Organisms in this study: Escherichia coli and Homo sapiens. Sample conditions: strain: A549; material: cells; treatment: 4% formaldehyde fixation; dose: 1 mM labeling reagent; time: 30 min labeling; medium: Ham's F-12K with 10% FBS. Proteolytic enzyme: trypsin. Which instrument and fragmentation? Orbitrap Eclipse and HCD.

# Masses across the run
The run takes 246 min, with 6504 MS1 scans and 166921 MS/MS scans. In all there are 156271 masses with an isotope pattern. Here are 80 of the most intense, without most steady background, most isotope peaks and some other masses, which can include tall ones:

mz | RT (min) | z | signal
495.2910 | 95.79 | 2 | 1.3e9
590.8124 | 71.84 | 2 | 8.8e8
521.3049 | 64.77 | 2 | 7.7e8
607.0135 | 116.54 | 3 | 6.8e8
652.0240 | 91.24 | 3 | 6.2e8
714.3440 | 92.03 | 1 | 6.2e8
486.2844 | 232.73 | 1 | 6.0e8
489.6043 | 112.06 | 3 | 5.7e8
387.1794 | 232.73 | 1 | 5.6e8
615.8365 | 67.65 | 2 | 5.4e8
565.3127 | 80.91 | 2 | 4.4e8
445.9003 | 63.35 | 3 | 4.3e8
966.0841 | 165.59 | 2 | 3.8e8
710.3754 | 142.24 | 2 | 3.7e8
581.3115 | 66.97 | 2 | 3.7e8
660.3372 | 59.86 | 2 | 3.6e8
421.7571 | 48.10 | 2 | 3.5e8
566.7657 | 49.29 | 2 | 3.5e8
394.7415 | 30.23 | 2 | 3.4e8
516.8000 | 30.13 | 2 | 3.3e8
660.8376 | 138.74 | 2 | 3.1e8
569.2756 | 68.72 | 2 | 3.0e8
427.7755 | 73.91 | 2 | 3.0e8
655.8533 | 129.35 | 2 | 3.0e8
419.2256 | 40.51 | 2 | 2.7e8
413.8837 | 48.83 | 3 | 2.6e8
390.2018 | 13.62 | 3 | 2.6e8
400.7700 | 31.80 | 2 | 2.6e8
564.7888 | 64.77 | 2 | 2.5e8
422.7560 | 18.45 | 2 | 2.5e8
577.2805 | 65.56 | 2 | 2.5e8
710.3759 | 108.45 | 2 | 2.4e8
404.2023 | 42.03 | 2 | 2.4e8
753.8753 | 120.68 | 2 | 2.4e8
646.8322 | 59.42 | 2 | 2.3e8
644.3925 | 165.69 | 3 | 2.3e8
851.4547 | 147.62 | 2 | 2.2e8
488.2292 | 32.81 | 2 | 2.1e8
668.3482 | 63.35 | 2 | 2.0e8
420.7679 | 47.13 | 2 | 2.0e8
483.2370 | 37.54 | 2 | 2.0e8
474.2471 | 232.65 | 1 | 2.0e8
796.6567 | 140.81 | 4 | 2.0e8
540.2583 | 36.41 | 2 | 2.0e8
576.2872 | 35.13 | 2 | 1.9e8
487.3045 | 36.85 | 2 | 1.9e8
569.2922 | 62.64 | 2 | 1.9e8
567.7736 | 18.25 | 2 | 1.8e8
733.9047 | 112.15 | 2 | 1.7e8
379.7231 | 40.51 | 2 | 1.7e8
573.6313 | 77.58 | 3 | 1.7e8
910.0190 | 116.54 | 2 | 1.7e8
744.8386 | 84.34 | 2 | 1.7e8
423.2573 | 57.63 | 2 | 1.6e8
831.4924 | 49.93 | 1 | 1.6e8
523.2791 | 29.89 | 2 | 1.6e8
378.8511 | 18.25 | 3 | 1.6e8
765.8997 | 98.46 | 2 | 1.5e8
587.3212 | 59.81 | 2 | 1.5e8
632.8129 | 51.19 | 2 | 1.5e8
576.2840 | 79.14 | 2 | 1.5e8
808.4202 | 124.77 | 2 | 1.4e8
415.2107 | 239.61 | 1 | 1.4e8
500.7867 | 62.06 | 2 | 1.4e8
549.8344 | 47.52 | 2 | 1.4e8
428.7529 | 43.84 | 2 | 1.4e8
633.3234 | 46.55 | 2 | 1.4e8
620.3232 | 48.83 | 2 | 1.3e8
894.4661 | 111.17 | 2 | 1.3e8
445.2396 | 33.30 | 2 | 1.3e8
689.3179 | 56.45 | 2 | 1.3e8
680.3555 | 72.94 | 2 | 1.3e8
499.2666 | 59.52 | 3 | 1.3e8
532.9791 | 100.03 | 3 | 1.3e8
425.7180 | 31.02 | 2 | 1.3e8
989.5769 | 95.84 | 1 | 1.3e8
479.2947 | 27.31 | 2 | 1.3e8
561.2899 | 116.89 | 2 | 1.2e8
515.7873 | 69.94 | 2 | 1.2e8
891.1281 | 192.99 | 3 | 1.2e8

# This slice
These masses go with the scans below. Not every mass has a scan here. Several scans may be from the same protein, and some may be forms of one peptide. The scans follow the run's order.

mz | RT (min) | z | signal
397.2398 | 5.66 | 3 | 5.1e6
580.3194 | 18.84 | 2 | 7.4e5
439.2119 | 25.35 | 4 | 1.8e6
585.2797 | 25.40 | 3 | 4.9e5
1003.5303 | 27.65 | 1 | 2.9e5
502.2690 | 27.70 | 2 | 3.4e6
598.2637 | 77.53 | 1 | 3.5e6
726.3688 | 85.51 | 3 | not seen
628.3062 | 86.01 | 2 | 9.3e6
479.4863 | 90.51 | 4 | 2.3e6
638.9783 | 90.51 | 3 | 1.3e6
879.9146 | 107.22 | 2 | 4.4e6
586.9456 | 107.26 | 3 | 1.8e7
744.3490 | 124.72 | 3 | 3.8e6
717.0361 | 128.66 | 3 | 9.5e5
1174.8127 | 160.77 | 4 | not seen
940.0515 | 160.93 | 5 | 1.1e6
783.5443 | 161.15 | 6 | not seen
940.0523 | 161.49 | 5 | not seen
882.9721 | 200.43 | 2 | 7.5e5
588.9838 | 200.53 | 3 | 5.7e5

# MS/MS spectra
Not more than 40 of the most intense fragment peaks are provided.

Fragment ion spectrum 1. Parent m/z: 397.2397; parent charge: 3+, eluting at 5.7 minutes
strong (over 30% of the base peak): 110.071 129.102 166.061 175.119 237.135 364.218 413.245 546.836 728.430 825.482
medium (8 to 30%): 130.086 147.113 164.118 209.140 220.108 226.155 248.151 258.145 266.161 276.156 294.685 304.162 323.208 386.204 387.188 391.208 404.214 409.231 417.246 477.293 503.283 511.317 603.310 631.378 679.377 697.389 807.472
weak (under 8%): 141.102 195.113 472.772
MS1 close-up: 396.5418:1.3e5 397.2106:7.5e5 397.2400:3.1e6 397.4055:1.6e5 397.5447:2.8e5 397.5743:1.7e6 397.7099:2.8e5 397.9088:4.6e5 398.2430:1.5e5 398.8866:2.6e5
Explained peaks: 147.113 [y1 +K] | 276.156 [y2 +E] | 404.214 [y3 +Q] | 503.283 [y4 +V] | 631.378 [y5 +K] | 728.430 [y6 +P] | 825.482 [y7 +P] | 413.245 [y7 2+] | 477.293 [y8 2+ +K] | 364.218 [y9 3+ +H] | 237.135 [b2 +VH] | 129.102 [y1-H2O] | 130.086 [y1-NH3] | 258.145 [y2-H2O] | 386.204 [y3-H2O] | 387.188 [y3-NH3] | 807.472 [y7-H2O] | 209.140 [a2] | 195.113 [internal-PP] | 226.155 [internal-KP] | 266.161 [internal-HK] | 323.208 [internal-KPP] | 679.377 [internal-PPKVQE] | 110.071 [immonium H]
Peptide candidates: {"VHKPPKVQEK": "very high"}

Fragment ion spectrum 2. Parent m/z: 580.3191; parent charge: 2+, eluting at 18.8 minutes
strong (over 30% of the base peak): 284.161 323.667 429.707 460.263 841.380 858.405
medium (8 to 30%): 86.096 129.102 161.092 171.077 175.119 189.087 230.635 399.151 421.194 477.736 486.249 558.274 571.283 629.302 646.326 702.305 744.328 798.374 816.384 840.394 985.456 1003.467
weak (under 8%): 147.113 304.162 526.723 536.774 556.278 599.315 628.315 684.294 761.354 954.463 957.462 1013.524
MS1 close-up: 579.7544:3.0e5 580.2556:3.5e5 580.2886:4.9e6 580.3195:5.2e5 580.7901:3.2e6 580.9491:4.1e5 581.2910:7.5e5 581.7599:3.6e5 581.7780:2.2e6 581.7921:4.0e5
Explained peaks: -
Peptide candidates: none found

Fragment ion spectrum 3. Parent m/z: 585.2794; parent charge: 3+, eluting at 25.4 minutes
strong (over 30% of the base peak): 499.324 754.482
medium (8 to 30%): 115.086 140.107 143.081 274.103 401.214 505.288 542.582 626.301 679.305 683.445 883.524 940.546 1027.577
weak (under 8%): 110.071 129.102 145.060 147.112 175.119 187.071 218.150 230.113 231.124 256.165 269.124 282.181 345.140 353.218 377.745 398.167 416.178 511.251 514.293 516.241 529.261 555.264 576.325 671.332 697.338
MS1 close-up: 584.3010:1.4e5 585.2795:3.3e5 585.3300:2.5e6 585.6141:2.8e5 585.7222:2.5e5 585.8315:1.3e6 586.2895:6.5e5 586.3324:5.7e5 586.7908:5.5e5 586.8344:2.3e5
Explained peaks: 175.119 [y1 +R] | 555.264 [y4 +HQD] | 626.301 [y5 +A] | 697.338 [y6 +A] | 542.582 [y14 3+] | 110.071 [immonium H]
Peptide candidates: {"KHEAFESDLAAHQDR": "high"}

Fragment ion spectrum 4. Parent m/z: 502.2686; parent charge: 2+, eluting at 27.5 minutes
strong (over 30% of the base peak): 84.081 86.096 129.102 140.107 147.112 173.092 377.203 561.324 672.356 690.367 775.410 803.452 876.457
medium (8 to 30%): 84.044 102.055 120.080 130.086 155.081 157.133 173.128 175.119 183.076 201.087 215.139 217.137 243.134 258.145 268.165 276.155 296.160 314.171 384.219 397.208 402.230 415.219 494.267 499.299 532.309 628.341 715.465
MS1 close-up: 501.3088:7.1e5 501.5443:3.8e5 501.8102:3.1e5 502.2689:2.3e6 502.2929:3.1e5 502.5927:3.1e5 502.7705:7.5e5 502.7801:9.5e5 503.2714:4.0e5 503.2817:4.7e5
Explained peaks: 147.112 [y1 +K] | 276.155 [y2 +E] | 377.203 [y3 +T] | 561.324 [y4 +K[+56.0262]] | 690.367 [y5 +E] | 803.452 [y6 +L] | 402.230 [y6 2+] | 201.087 [b2 +EA] | 314.171 [b3 +L] | 129.102 [y1-H2O] | 130.086 [y1-NH3] | 258.145 [y2-H2O] | 672.356 [y5-H2O] | 183.076 [b2-H2O] | 296.160 [b3-H2O] | 102.055 [a1] | 173.092 [a2] | 215.139 [internal-LE-CO] | 243.134 [internal-LE] | 397.208 [internal-EK[+56.0262]T-H2O] | 415.219 [internal-EK[+56.0262]T] | 84.044 [immonium E-H2O] | 84.081 [immonium K-NH3] | 86.096 [immonium L/I]
Peptide candidates: {"EALEK[+56.0262]TEK": "high"}

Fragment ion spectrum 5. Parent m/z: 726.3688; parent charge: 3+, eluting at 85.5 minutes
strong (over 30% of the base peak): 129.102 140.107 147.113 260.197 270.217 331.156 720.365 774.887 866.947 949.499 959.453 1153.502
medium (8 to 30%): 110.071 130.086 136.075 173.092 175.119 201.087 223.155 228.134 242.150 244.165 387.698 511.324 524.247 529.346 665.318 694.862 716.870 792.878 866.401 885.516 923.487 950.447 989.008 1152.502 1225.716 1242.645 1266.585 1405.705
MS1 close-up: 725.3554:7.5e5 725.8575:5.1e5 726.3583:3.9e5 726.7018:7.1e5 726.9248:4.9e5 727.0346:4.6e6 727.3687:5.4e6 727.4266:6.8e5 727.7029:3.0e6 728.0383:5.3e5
Explained peaks: 147.113 [y1 +K] | 260.197 [y2 +I] | 774.887 [y13 2+] | 866.947 [y14 2+ +K[+56.0262]] | 923.487 [y15 2+ +L] | 989.008 [y16 2+ +M] | 201.087 [b2 +EA] | 665.318 [b10 2+] | 959.453 [b16 2+] | 129.102 [y1-H2O] | 130.086 [y1-NH3] | 792.878 [b13-H2O 2+] | 950.447 [b16-H2O 2+] | 173.092 [a2] | 720.365 [precursor-H2O 3+] | 110.071 [immonium H] | 136.075 [immonium Y]
Peptide candidates: {"EAMLK[+56.0262]HRDYETATLSDIK": "low"}

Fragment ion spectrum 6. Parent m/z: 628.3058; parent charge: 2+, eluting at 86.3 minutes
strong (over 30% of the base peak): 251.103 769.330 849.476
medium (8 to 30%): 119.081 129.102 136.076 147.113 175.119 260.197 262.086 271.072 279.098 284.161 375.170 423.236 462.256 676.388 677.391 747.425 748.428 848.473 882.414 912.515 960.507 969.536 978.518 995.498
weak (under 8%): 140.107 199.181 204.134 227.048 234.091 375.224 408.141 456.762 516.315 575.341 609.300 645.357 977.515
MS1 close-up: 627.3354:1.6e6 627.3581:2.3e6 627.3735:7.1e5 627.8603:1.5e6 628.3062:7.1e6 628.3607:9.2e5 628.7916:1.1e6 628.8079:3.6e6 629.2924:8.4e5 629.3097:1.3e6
Explained peaks: 147.113 [y1 +K] | 260.197 [y2 +I] | 375.224 [y3 +D] | 462.256 [y4 +S] | 575.341 [y5 +L] | 676.388 [y6 +T] | 747.425 [y7 +A] | 848.473 [y8 +T] | 977.515 [y9 +E] | 279.098 [b2 +DY] | 408.141 [b3 +E] | 129.102 [y1-H2O] | 251.103 [a2] | 136.076 [immonium Y]
Peptide candidates: {"DYETATLSDIK": "very high"}
Probable second peptide in the scan: TC[+57.0215]LIC[+57.0215]ADTFR (2+, m/z 628.79): 175.119 [y1] | 262.086 [b2] | 375.170 [b3] | 423.236 [y3] | 609.300 [y5] | 769.330 [y6] | 882.414 [y7] | 995.498 [y8]

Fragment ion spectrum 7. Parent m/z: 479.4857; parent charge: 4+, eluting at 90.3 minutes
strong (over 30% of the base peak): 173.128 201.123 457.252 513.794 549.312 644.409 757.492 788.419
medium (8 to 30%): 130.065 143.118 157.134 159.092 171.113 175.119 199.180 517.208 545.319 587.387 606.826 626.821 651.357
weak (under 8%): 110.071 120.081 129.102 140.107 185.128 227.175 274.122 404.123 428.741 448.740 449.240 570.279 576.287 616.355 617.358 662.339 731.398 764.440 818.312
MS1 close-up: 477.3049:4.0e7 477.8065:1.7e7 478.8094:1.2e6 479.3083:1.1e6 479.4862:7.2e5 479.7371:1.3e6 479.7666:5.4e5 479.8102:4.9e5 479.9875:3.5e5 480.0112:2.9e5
Explained peaks: 175.119 [y1 +R] | 428.741 [y7 2+] | 457.252 [y8 2+ +G] | 513.794 [y9 2+ +L] | 549.312 [y10 2+ +A] | 606.826 [y11 2+ +D] | 274.122 [b2 +IC[+57.0215]] | 517.208 [b4 +DQ] | 818.312 [b6 +WD] | 448.740 [y8-NH3 2+] | 404.123 [internal-C[+57.0215]DQ] | 110.071 [immonium H] | 159.092 [immonium W] | 449.240 [y8-NH3 2+ M+1]
Peptide candidates: {"IC[+57.0215]DQWDALGSLTHSRR": "very high"}

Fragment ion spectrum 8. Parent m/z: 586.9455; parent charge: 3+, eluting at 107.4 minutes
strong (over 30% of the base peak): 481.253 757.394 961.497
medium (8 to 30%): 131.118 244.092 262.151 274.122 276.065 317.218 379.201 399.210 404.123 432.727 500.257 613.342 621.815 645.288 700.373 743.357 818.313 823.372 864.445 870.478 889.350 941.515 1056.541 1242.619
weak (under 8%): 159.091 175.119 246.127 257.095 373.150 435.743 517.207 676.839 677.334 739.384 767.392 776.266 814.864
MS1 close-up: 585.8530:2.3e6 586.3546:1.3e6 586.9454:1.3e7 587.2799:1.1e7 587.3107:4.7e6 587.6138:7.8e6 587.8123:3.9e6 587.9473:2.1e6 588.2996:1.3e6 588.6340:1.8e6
Against scan 7, this peptide measures about 156.10 Da lighter. Shared peaks include scan 7's b2, b4, b6 and y1. Shifted by that mass, divided by the ion's charge: that scan's y8 2+ to 379.201 (y7 2+ here), y9 2+ to 435.743 (y8 2+ here).
Explained peaks: 175.119 [y1 +R] | 262.151 [y2 +S] | 399.210 [y3 +H] | 500.257 [y4 +T] | 613.342 [y5 +L] | 700.373 [y6 +S] | 757.394 [y7 +G] | 379.201 [y7 2+] | 870.478 [y8 +L] | 435.743 [y8 2+] | 941.515 [y9 +A] | 1056.541 [y10 +D] | 1242.619 [y11 +W] | 621.815 [y11 2+] | 743.357 [y13 2+ +DQ] | 823.372 [y14 2+ +C[+57.0215]] | 274.122 [b2 +IC[+57.0215]] | 517.207 [b4 +DQ] | 818.313 [b6 +WD] | 889.350 [b7 +A] | 739.384 [y7-H2O] | 676.839 [y12-H2O 2+] | 677.334 [y12-NH3 2+] | 814.864 [y14-NH3 2+] | 246.127 [a2] | 244.092 [internal-DQ] | 276.065 [internal-C[+57.0215]D] | 373.150 [internal-WDA] | 404.123 [internal-C[+57.0215]DQ] | 159.091 [immonium W]
Peptide candidates: {"IC[+57.0215]DQWDALGSLTHSR": "very high"}

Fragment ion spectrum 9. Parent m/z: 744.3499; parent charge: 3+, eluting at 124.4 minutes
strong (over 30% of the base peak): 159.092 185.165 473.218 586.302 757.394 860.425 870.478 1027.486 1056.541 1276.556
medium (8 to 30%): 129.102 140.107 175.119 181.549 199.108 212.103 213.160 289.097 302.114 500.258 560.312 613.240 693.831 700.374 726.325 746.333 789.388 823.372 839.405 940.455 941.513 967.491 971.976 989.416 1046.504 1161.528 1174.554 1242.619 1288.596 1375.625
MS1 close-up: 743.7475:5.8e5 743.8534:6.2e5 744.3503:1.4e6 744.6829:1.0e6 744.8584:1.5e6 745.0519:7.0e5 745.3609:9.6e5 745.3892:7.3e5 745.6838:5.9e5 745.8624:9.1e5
Compared with scan 8, this peptide measures about 472.21 Da heavier. Shared peaks include that scan's y4, y6, y7, y8, y9, y10, y11 and y14 2+. Shifted by that mass: that scan's b2 to 746.333 (b5 here), b4 to 989.416 (b7 here).
Explained peaks: 175.119 [y1 +R] | 500.258 [y4 +THS] | 700.374 [y6 +SL] | 757.394 [y7 +G] | 870.478 [y8 +L] | 941.513 [y9 +A] | 1056.541 [y10 +D] | 1242.619 [y11 +W] | 823.372 [y14 2+ +C[+57.0215]DQ] | 971.976 [y16 2+ +K[+56.0262]I] | 289.097 [b2 +C[+57.0215]Q] | 473.218 [b3 +K[+56.0262]] | 586.302 [b4 +I] | 746.333 [b5 +C[+57.0215]] | 989.416 [b7 +DQ] | 1027.486 [y17-NH3 2+] | 302.114 [internal-WD] | 159.092 [immonium W]
Peptide candidates: {"C[+57.0215]QK[+56.0262]IC[+57.0215]DQWDALGSLTHSR": "high"}

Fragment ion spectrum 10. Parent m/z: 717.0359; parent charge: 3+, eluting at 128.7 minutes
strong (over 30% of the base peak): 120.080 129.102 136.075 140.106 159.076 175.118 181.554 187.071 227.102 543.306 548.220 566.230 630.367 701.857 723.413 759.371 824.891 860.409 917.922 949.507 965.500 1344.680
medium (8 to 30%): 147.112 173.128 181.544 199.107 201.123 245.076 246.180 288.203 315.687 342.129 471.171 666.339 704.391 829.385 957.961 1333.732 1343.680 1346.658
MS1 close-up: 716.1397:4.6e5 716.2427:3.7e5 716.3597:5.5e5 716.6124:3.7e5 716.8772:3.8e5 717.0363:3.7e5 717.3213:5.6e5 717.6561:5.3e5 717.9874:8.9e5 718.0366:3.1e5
Explained peaks: 147.112 [y1 +K] | 704.391 [y6] | 965.500 [y8 +NF] | 829.385 [b6] | 129.102 [y1-H2O] | 120.080 [immonium F]
Peptide candidates: {"VQEK[+56.0262]C[+57.0215]QLEINFNTLQTK": "low"}

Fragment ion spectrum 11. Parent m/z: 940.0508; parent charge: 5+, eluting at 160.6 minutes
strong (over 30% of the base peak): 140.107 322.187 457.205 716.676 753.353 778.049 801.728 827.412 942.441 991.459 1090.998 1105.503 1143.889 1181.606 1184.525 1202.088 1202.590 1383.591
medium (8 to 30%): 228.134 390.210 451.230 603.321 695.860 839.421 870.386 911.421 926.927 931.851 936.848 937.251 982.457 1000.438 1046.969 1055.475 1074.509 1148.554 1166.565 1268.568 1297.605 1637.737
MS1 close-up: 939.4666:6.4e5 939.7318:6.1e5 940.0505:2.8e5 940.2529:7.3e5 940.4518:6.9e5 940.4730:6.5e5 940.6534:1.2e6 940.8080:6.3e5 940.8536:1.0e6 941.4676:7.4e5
Explained peaks: 390.210 [y3 +NTR] | 603.321 [y5 +NV] | 827.412 [y7 +SH] | 942.441 [y8 +D] | 1105.503 [y9 +Y] | 1268.568 [y10 +Y] | 1383.591 [y11 +D] | 870.386 [y14 2+ +NEL] | 926.927 [y15 2+ +L] | 1055.475 [y17 2+ +QE] | 1090.998 [y18 2+ +A] | 322.187 [b2 +K[+56.0262]H] | 451.230 [b3 +E] | 1000.438 [b8] | 1074.509 [b18 2+] | 716.676 [b18 3+] | 1166.565 [b20 2+ +IA] | 778.049 [b20 3+] | 1202.088 [b21 2+ +A] | 801.728 [b21 3+] | 839.421 [b22 3+ +I] | 1046.969 [y17-NH3 2+] | 228.134 [internal-LN] | 1202.590 [b21 2+ M+1]
Peptide candidates: {"K[+56.0262]HEAFESDLAAHQDRVEQIAAIAQELNELDYYDSHNVNTR": "very low", "[+56.0262]-KHEAFESDLAAHQDRVEQIAAIAQELNELDYYDSHNVNTR": "very low"}
Positional isomers that this scan does not fully resolve.

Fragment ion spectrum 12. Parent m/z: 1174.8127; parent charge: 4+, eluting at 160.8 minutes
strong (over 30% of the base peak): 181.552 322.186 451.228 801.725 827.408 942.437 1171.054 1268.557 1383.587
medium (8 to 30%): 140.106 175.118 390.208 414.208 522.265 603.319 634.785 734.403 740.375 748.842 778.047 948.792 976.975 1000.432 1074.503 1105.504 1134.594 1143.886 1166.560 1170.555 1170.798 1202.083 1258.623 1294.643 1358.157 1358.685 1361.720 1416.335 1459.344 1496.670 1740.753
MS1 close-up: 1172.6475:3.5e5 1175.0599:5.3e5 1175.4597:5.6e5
Explained peaks: 175.118 [y1 +R] | 390.208 [y3 +NT] | 603.319 [y5 +NV] | 740.375 [y6 +H] | 827.408 [y7 +S] | 414.208 [y7 2+] | 942.437 [y8 +D] | 1105.504 [y9 +Y] | 1268.557 [y10 +Y] | 634.785 [y10 2+] | 1383.587 [y11 +D] | 1496.670 [y12 +L] | 748.842 [y12 2+] | 322.186 [b2 +[+56.0262]-KH] | 451.228 [b3 +E] | 522.265 [b4 +A] | 1000.432 [b8] | 1074.503 [b18 2+] | 1166.560 [b20 2+ +IA] | 778.047 [b20 3+] | 1202.083 [b21 2+ +A] | 801.725 [b21 3+] | 1258.623 [b22 2+ +I] | 948.792 [b25 3+ +AQE] | 1170.555 [precursor-NH3 4+] | 1170.798 [precursor-NH3 4+ M+1] | 1171.054 [precursor-NH3 4+ M+2]
Peptide candidates: {"[+56.0262]-KHEAFESDLAAHQDRVEQIAAIAQELNELDYYDSHNVNTR": "moderate", "K[+56.0262]HEAFESDLAAHQDRVEQIAAIAQELNELDYYDSHNVNTR": "very low"}
Positional isomers that this scan does not fully resolve.

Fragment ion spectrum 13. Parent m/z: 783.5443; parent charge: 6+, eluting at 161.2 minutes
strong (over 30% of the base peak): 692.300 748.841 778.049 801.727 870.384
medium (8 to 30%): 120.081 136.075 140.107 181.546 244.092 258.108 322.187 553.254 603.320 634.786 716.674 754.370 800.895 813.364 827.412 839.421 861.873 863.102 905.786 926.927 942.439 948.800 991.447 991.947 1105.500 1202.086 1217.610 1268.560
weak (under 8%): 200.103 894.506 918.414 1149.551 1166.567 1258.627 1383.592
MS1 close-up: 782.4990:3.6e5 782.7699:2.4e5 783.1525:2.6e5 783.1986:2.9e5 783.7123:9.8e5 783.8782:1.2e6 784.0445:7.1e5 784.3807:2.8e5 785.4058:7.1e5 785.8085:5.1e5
Explained peaks: 603.320 [y5] | 827.412 [y7 +SH] | 942.439 [y8 +D] | 1105.500 [y9 +Y] | 553.254 [y9 2+] | 1268.560 [y10 +Y] | 634.786 [y10 2+] | 1383.592 [y11 +D] | 692.300 [y11 2+] | 748.841 [y12 2+ +L] | 813.364 [y13 2+ +E] | 870.384 [y14 2+ +N] | 926.927 [y15 2+ +L] | 991.447 [y16 2+ +E] | 322.187 [b2 +[+56.0262]-KH] | 716.674 [b18 3+] | 754.370 [b19 3+ +I] | 1166.567 [b20 2+ +A] | 778.049 [b20 3+] | 1202.086 [b21 2+ +A] | 801.727 [b21 3+] | 1258.627 [b22 2+ +I] | 839.421 [b22 3+] | 863.102 [b23 3+ +A] | 905.786 [b24 3+ +Q] | 948.800 [b25 3+ +E] | 861.873 [y14-NH3 2+] | 918.414 [y15-NH3 2+] | 200.103 [internal-AQ] | 244.092 [internal-QD] | 258.108 [internal-EQ] | 120.081 [immonium F] | 136.075 [immonium Y] | 991.947 [y16 2+ M+1]
Peptide candidates: {"[+56.0262]-KHEAFESDLAAHQDRVEQIAAIAQELNELDYYDSHNVNTR": "very low"}

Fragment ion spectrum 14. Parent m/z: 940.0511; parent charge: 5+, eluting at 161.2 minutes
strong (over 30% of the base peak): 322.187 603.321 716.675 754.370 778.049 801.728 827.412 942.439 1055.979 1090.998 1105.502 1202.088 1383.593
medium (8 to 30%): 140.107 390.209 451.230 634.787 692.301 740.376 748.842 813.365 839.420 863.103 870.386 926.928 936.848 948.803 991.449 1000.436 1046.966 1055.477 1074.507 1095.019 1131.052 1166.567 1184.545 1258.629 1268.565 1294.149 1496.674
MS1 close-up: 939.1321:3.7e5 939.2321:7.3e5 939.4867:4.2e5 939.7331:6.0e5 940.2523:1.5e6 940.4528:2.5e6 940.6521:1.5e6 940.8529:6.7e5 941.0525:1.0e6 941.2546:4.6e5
Explained peaks: 390.209 [y3 +NTR] | 603.321 [y5 +NV] | 740.376 [y6 +H] | 827.412 [y7 +S] | 942.439 [y8 +D] | 1105.502 [y9 +Y] | 1268.565 [y10 +Y] | 634.787 [y10 2+] | 1383.593 [y11 +D] | 692.301 [y11 2+] | 1496.674 [y12 +L] | 748.842 [y12 2+] | 813.365 [y13 2+ +E] | 870.386 [y14 2+ +N] | 926.928 [y15 2+ +L] | 991.449 [y16 2+ +E] | 1055.477 [y17 2+ +Q] | 1090.998 [y18 2+ +A] | 322.187 [b2 +[+56.0262]-KH] | 451.230 [b3 +E] | 1000.436 [b8] | 1074.507 [b18 2+] | 716.675 [b18 3+] | 1131.052 [b19 2+ +I] | 754.370 [b19 3+] | 1166.567 [b20 2+ +A] | 778.049 [b20 3+] | 1202.088 [b21 2+ +A] | 801.728 [b21 3+] | 1258.629 [b22 2+ +I] | 839.420 [b22 3+] | 1294.149 [b23 2+ +A] | 863.103 [b23 3+] | 948.803 [b25 3+ +QE] | 1046.966 [y17-NH3 2+] | 1055.979 [y17 2+ M+1]
Peptide candidates: {"[+56.0262]-KHEAFESDLAAHQDRVEQIAAIAQELNELDYYDSHNVNTR": "moderate", "K[+56.0262]HEAFESDLAAHQDRVEQIAAIAQELNELDYYDSHNVNTR": "very low"}
Positional isomers that this scan does not fully resolve.

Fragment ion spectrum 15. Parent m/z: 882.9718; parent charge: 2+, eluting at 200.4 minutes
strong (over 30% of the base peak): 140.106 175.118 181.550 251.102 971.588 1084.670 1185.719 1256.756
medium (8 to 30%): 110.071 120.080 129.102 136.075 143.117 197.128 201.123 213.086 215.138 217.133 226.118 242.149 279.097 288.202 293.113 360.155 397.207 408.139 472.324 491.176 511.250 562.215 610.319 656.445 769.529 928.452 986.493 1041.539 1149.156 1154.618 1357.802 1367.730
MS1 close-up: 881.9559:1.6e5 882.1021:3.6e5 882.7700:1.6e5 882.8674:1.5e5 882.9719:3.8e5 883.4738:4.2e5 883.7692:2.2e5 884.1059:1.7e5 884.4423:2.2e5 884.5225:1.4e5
Relative to scan 6, this peptide measures about 509.33 Da heavier. The peaks in common include that scan's b2 and b3. Moved by the same mass: scan 6's y1 to 656.445 (y5 here), y2 to 769.529 (y6 here), y4 to 971.588 (y8 here), y5 to 1084.670 (y9 here), y6 to 1185.719 (y10 here).
Explained peaks: 175.118 [y1 +R] | 288.202 [y2 +I] | 472.324 [y4 +AL] | 656.445 [y5 +K[+56.0262]] | 769.529 [y6 +I] | 971.588 [y8 +SD] | 1084.670 [y9 +L] | 1185.719 [y10 +T] | 1256.756 [y11 +A] | 1357.802 [y12 +T] | 279.097 [b2 +DY] | 408.139 [b3 +E] | 491.176 [b4-H2O] | 562.215 [b5-H2O] | 251.102 [a2] | 197.128 [internal-TL-H2O] | 201.123 [internal-LS] | 215.138 [internal-TL] | 293.113 [internal-YE] | 136.075 [immonium Y]
Peptide candidates: {"DYETATLSDIK[+56.0262]ALIR": "high"}

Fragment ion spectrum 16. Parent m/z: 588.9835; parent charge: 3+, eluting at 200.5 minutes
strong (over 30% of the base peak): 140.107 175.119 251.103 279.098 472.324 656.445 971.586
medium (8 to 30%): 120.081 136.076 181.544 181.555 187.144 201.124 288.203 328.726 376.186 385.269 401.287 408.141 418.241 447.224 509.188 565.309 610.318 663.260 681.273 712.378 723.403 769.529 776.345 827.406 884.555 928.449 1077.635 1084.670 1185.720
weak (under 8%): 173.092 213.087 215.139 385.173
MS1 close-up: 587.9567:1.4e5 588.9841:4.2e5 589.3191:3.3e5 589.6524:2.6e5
Same neutral mass as scan 15, in a different charge state and at about the same time. Recurring here: that scan's y1, y2, y4, y5, y6, y8, y9 and y10.
Explained peaks: 175.119 [y1 +R] | 288.203 [y2 +I] | 401.287 [y3 +L] | 472.324 [y4 +A] | 656.445 [y5 +K[+56.0262]] | 328.726 [y5 2+] | 769.529 [y6 +I] | 385.269 [y6 2+] | 884.555 [y7 +D] | 971.586 [y8 +S] | 1084.670 [y9 +L] | 1185.720 [y10 +T] | 279.098 [b2 +DY] | 408.141 [b3 +E] | 509.188 [b4 +T] | 681.273 [b6 +AT] | 663.260 [b6-H2O] | 776.345 [b7-H2O] | 251.103 [a2] | 173.092 [internal-TA] | 187.144 [internal-TL-CO] | 201.124 [internal-LS] | 215.139 [internal-TL] | 136.076 [immonium Y]
Peptide candidates: {"DYETATLSDIK[+56.0262]ALIR": "high"}

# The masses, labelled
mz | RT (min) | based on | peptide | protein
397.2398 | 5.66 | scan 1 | VHKPPKVQEK | ACTN4
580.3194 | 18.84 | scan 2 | unknown | -
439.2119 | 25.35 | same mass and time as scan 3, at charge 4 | KHEAFESDLAAHQDR | ACTN4 (or a close relative)
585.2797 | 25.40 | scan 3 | KHEAFESDLAAHQDR | ACTN4 (or a close relative)
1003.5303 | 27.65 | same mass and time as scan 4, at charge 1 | EALEK[+56.0262]TEK | ACTN4
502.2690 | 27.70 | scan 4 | EALEK[+56.0262]TEK | ACTN4
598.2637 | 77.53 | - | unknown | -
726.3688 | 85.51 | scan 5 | EAMLK[+56.0262]HRDYETATLSDIK (only a guess) | ACTN4, if the peptide is right
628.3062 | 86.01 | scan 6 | DYETATLSDIK | ACTN4
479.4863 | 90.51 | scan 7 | IC[+57.0215]DQWDALGSLTHSRR | ACTN4
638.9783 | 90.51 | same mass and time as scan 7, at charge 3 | IC[+57.0215]DQWDALGSLTHSRR | ACTN4
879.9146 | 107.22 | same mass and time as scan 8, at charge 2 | IC[+57.0215]DQWDALGSLTHSR | ACTN4
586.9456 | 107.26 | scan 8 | IC[+57.0215]DQWDALGSLTHSR | ACTN4
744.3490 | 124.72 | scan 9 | C[+57.0215]QK[+56.0262]IC[+57.0215]DQWDALGSLTHSR | ACTN4
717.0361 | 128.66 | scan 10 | VQEK[+56.0262]C[+57.0215]QLEINFNTLQTK (only a guess) | ACTN4 (or a close relative), if the peptide is right
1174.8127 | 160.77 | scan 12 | [+56.0262]-KHEAFESDLAAHQDRVEQIAAIAQELNELDYYDSHNVNTR (site uncertain) | ACTN4
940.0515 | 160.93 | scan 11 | K[+56.0262]HEAFESDLAAHQDRVEQIAAIAQELNELDYYDSHNVNTR (only a guess) | ACTN4, if the peptide is right
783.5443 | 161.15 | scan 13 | [+56.0262]-KHEAFESDLAAHQDRVEQIAAIAQELNELDYYDSHNVNTR (only a guess) | ACTN4, if the peptide is right
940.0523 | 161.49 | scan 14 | [+56.0262]-KHEAFESDLAAHQDRVEQIAAIAQELNELDYYDSHNVNTR (site uncertain) | ACTN4
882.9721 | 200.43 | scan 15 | DYETATLSDIK[+56.0262]ALIR | ACTN4
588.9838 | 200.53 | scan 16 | DYETATLSDIK[+56.0262]ALIR | ACTN4

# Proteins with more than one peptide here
- Scans 1, 3, 4, 6, 7, 8, 9, 12, 14, 15 and 16: 9 peptides of Alpha-actinin-4 (ACTN4, O43707). These scans cover residues 341-350 and 440-521 of its 911 residues. 1 of the peptides could also come from a close relative. Scans 5, 10, 11 and 13 may belong here too.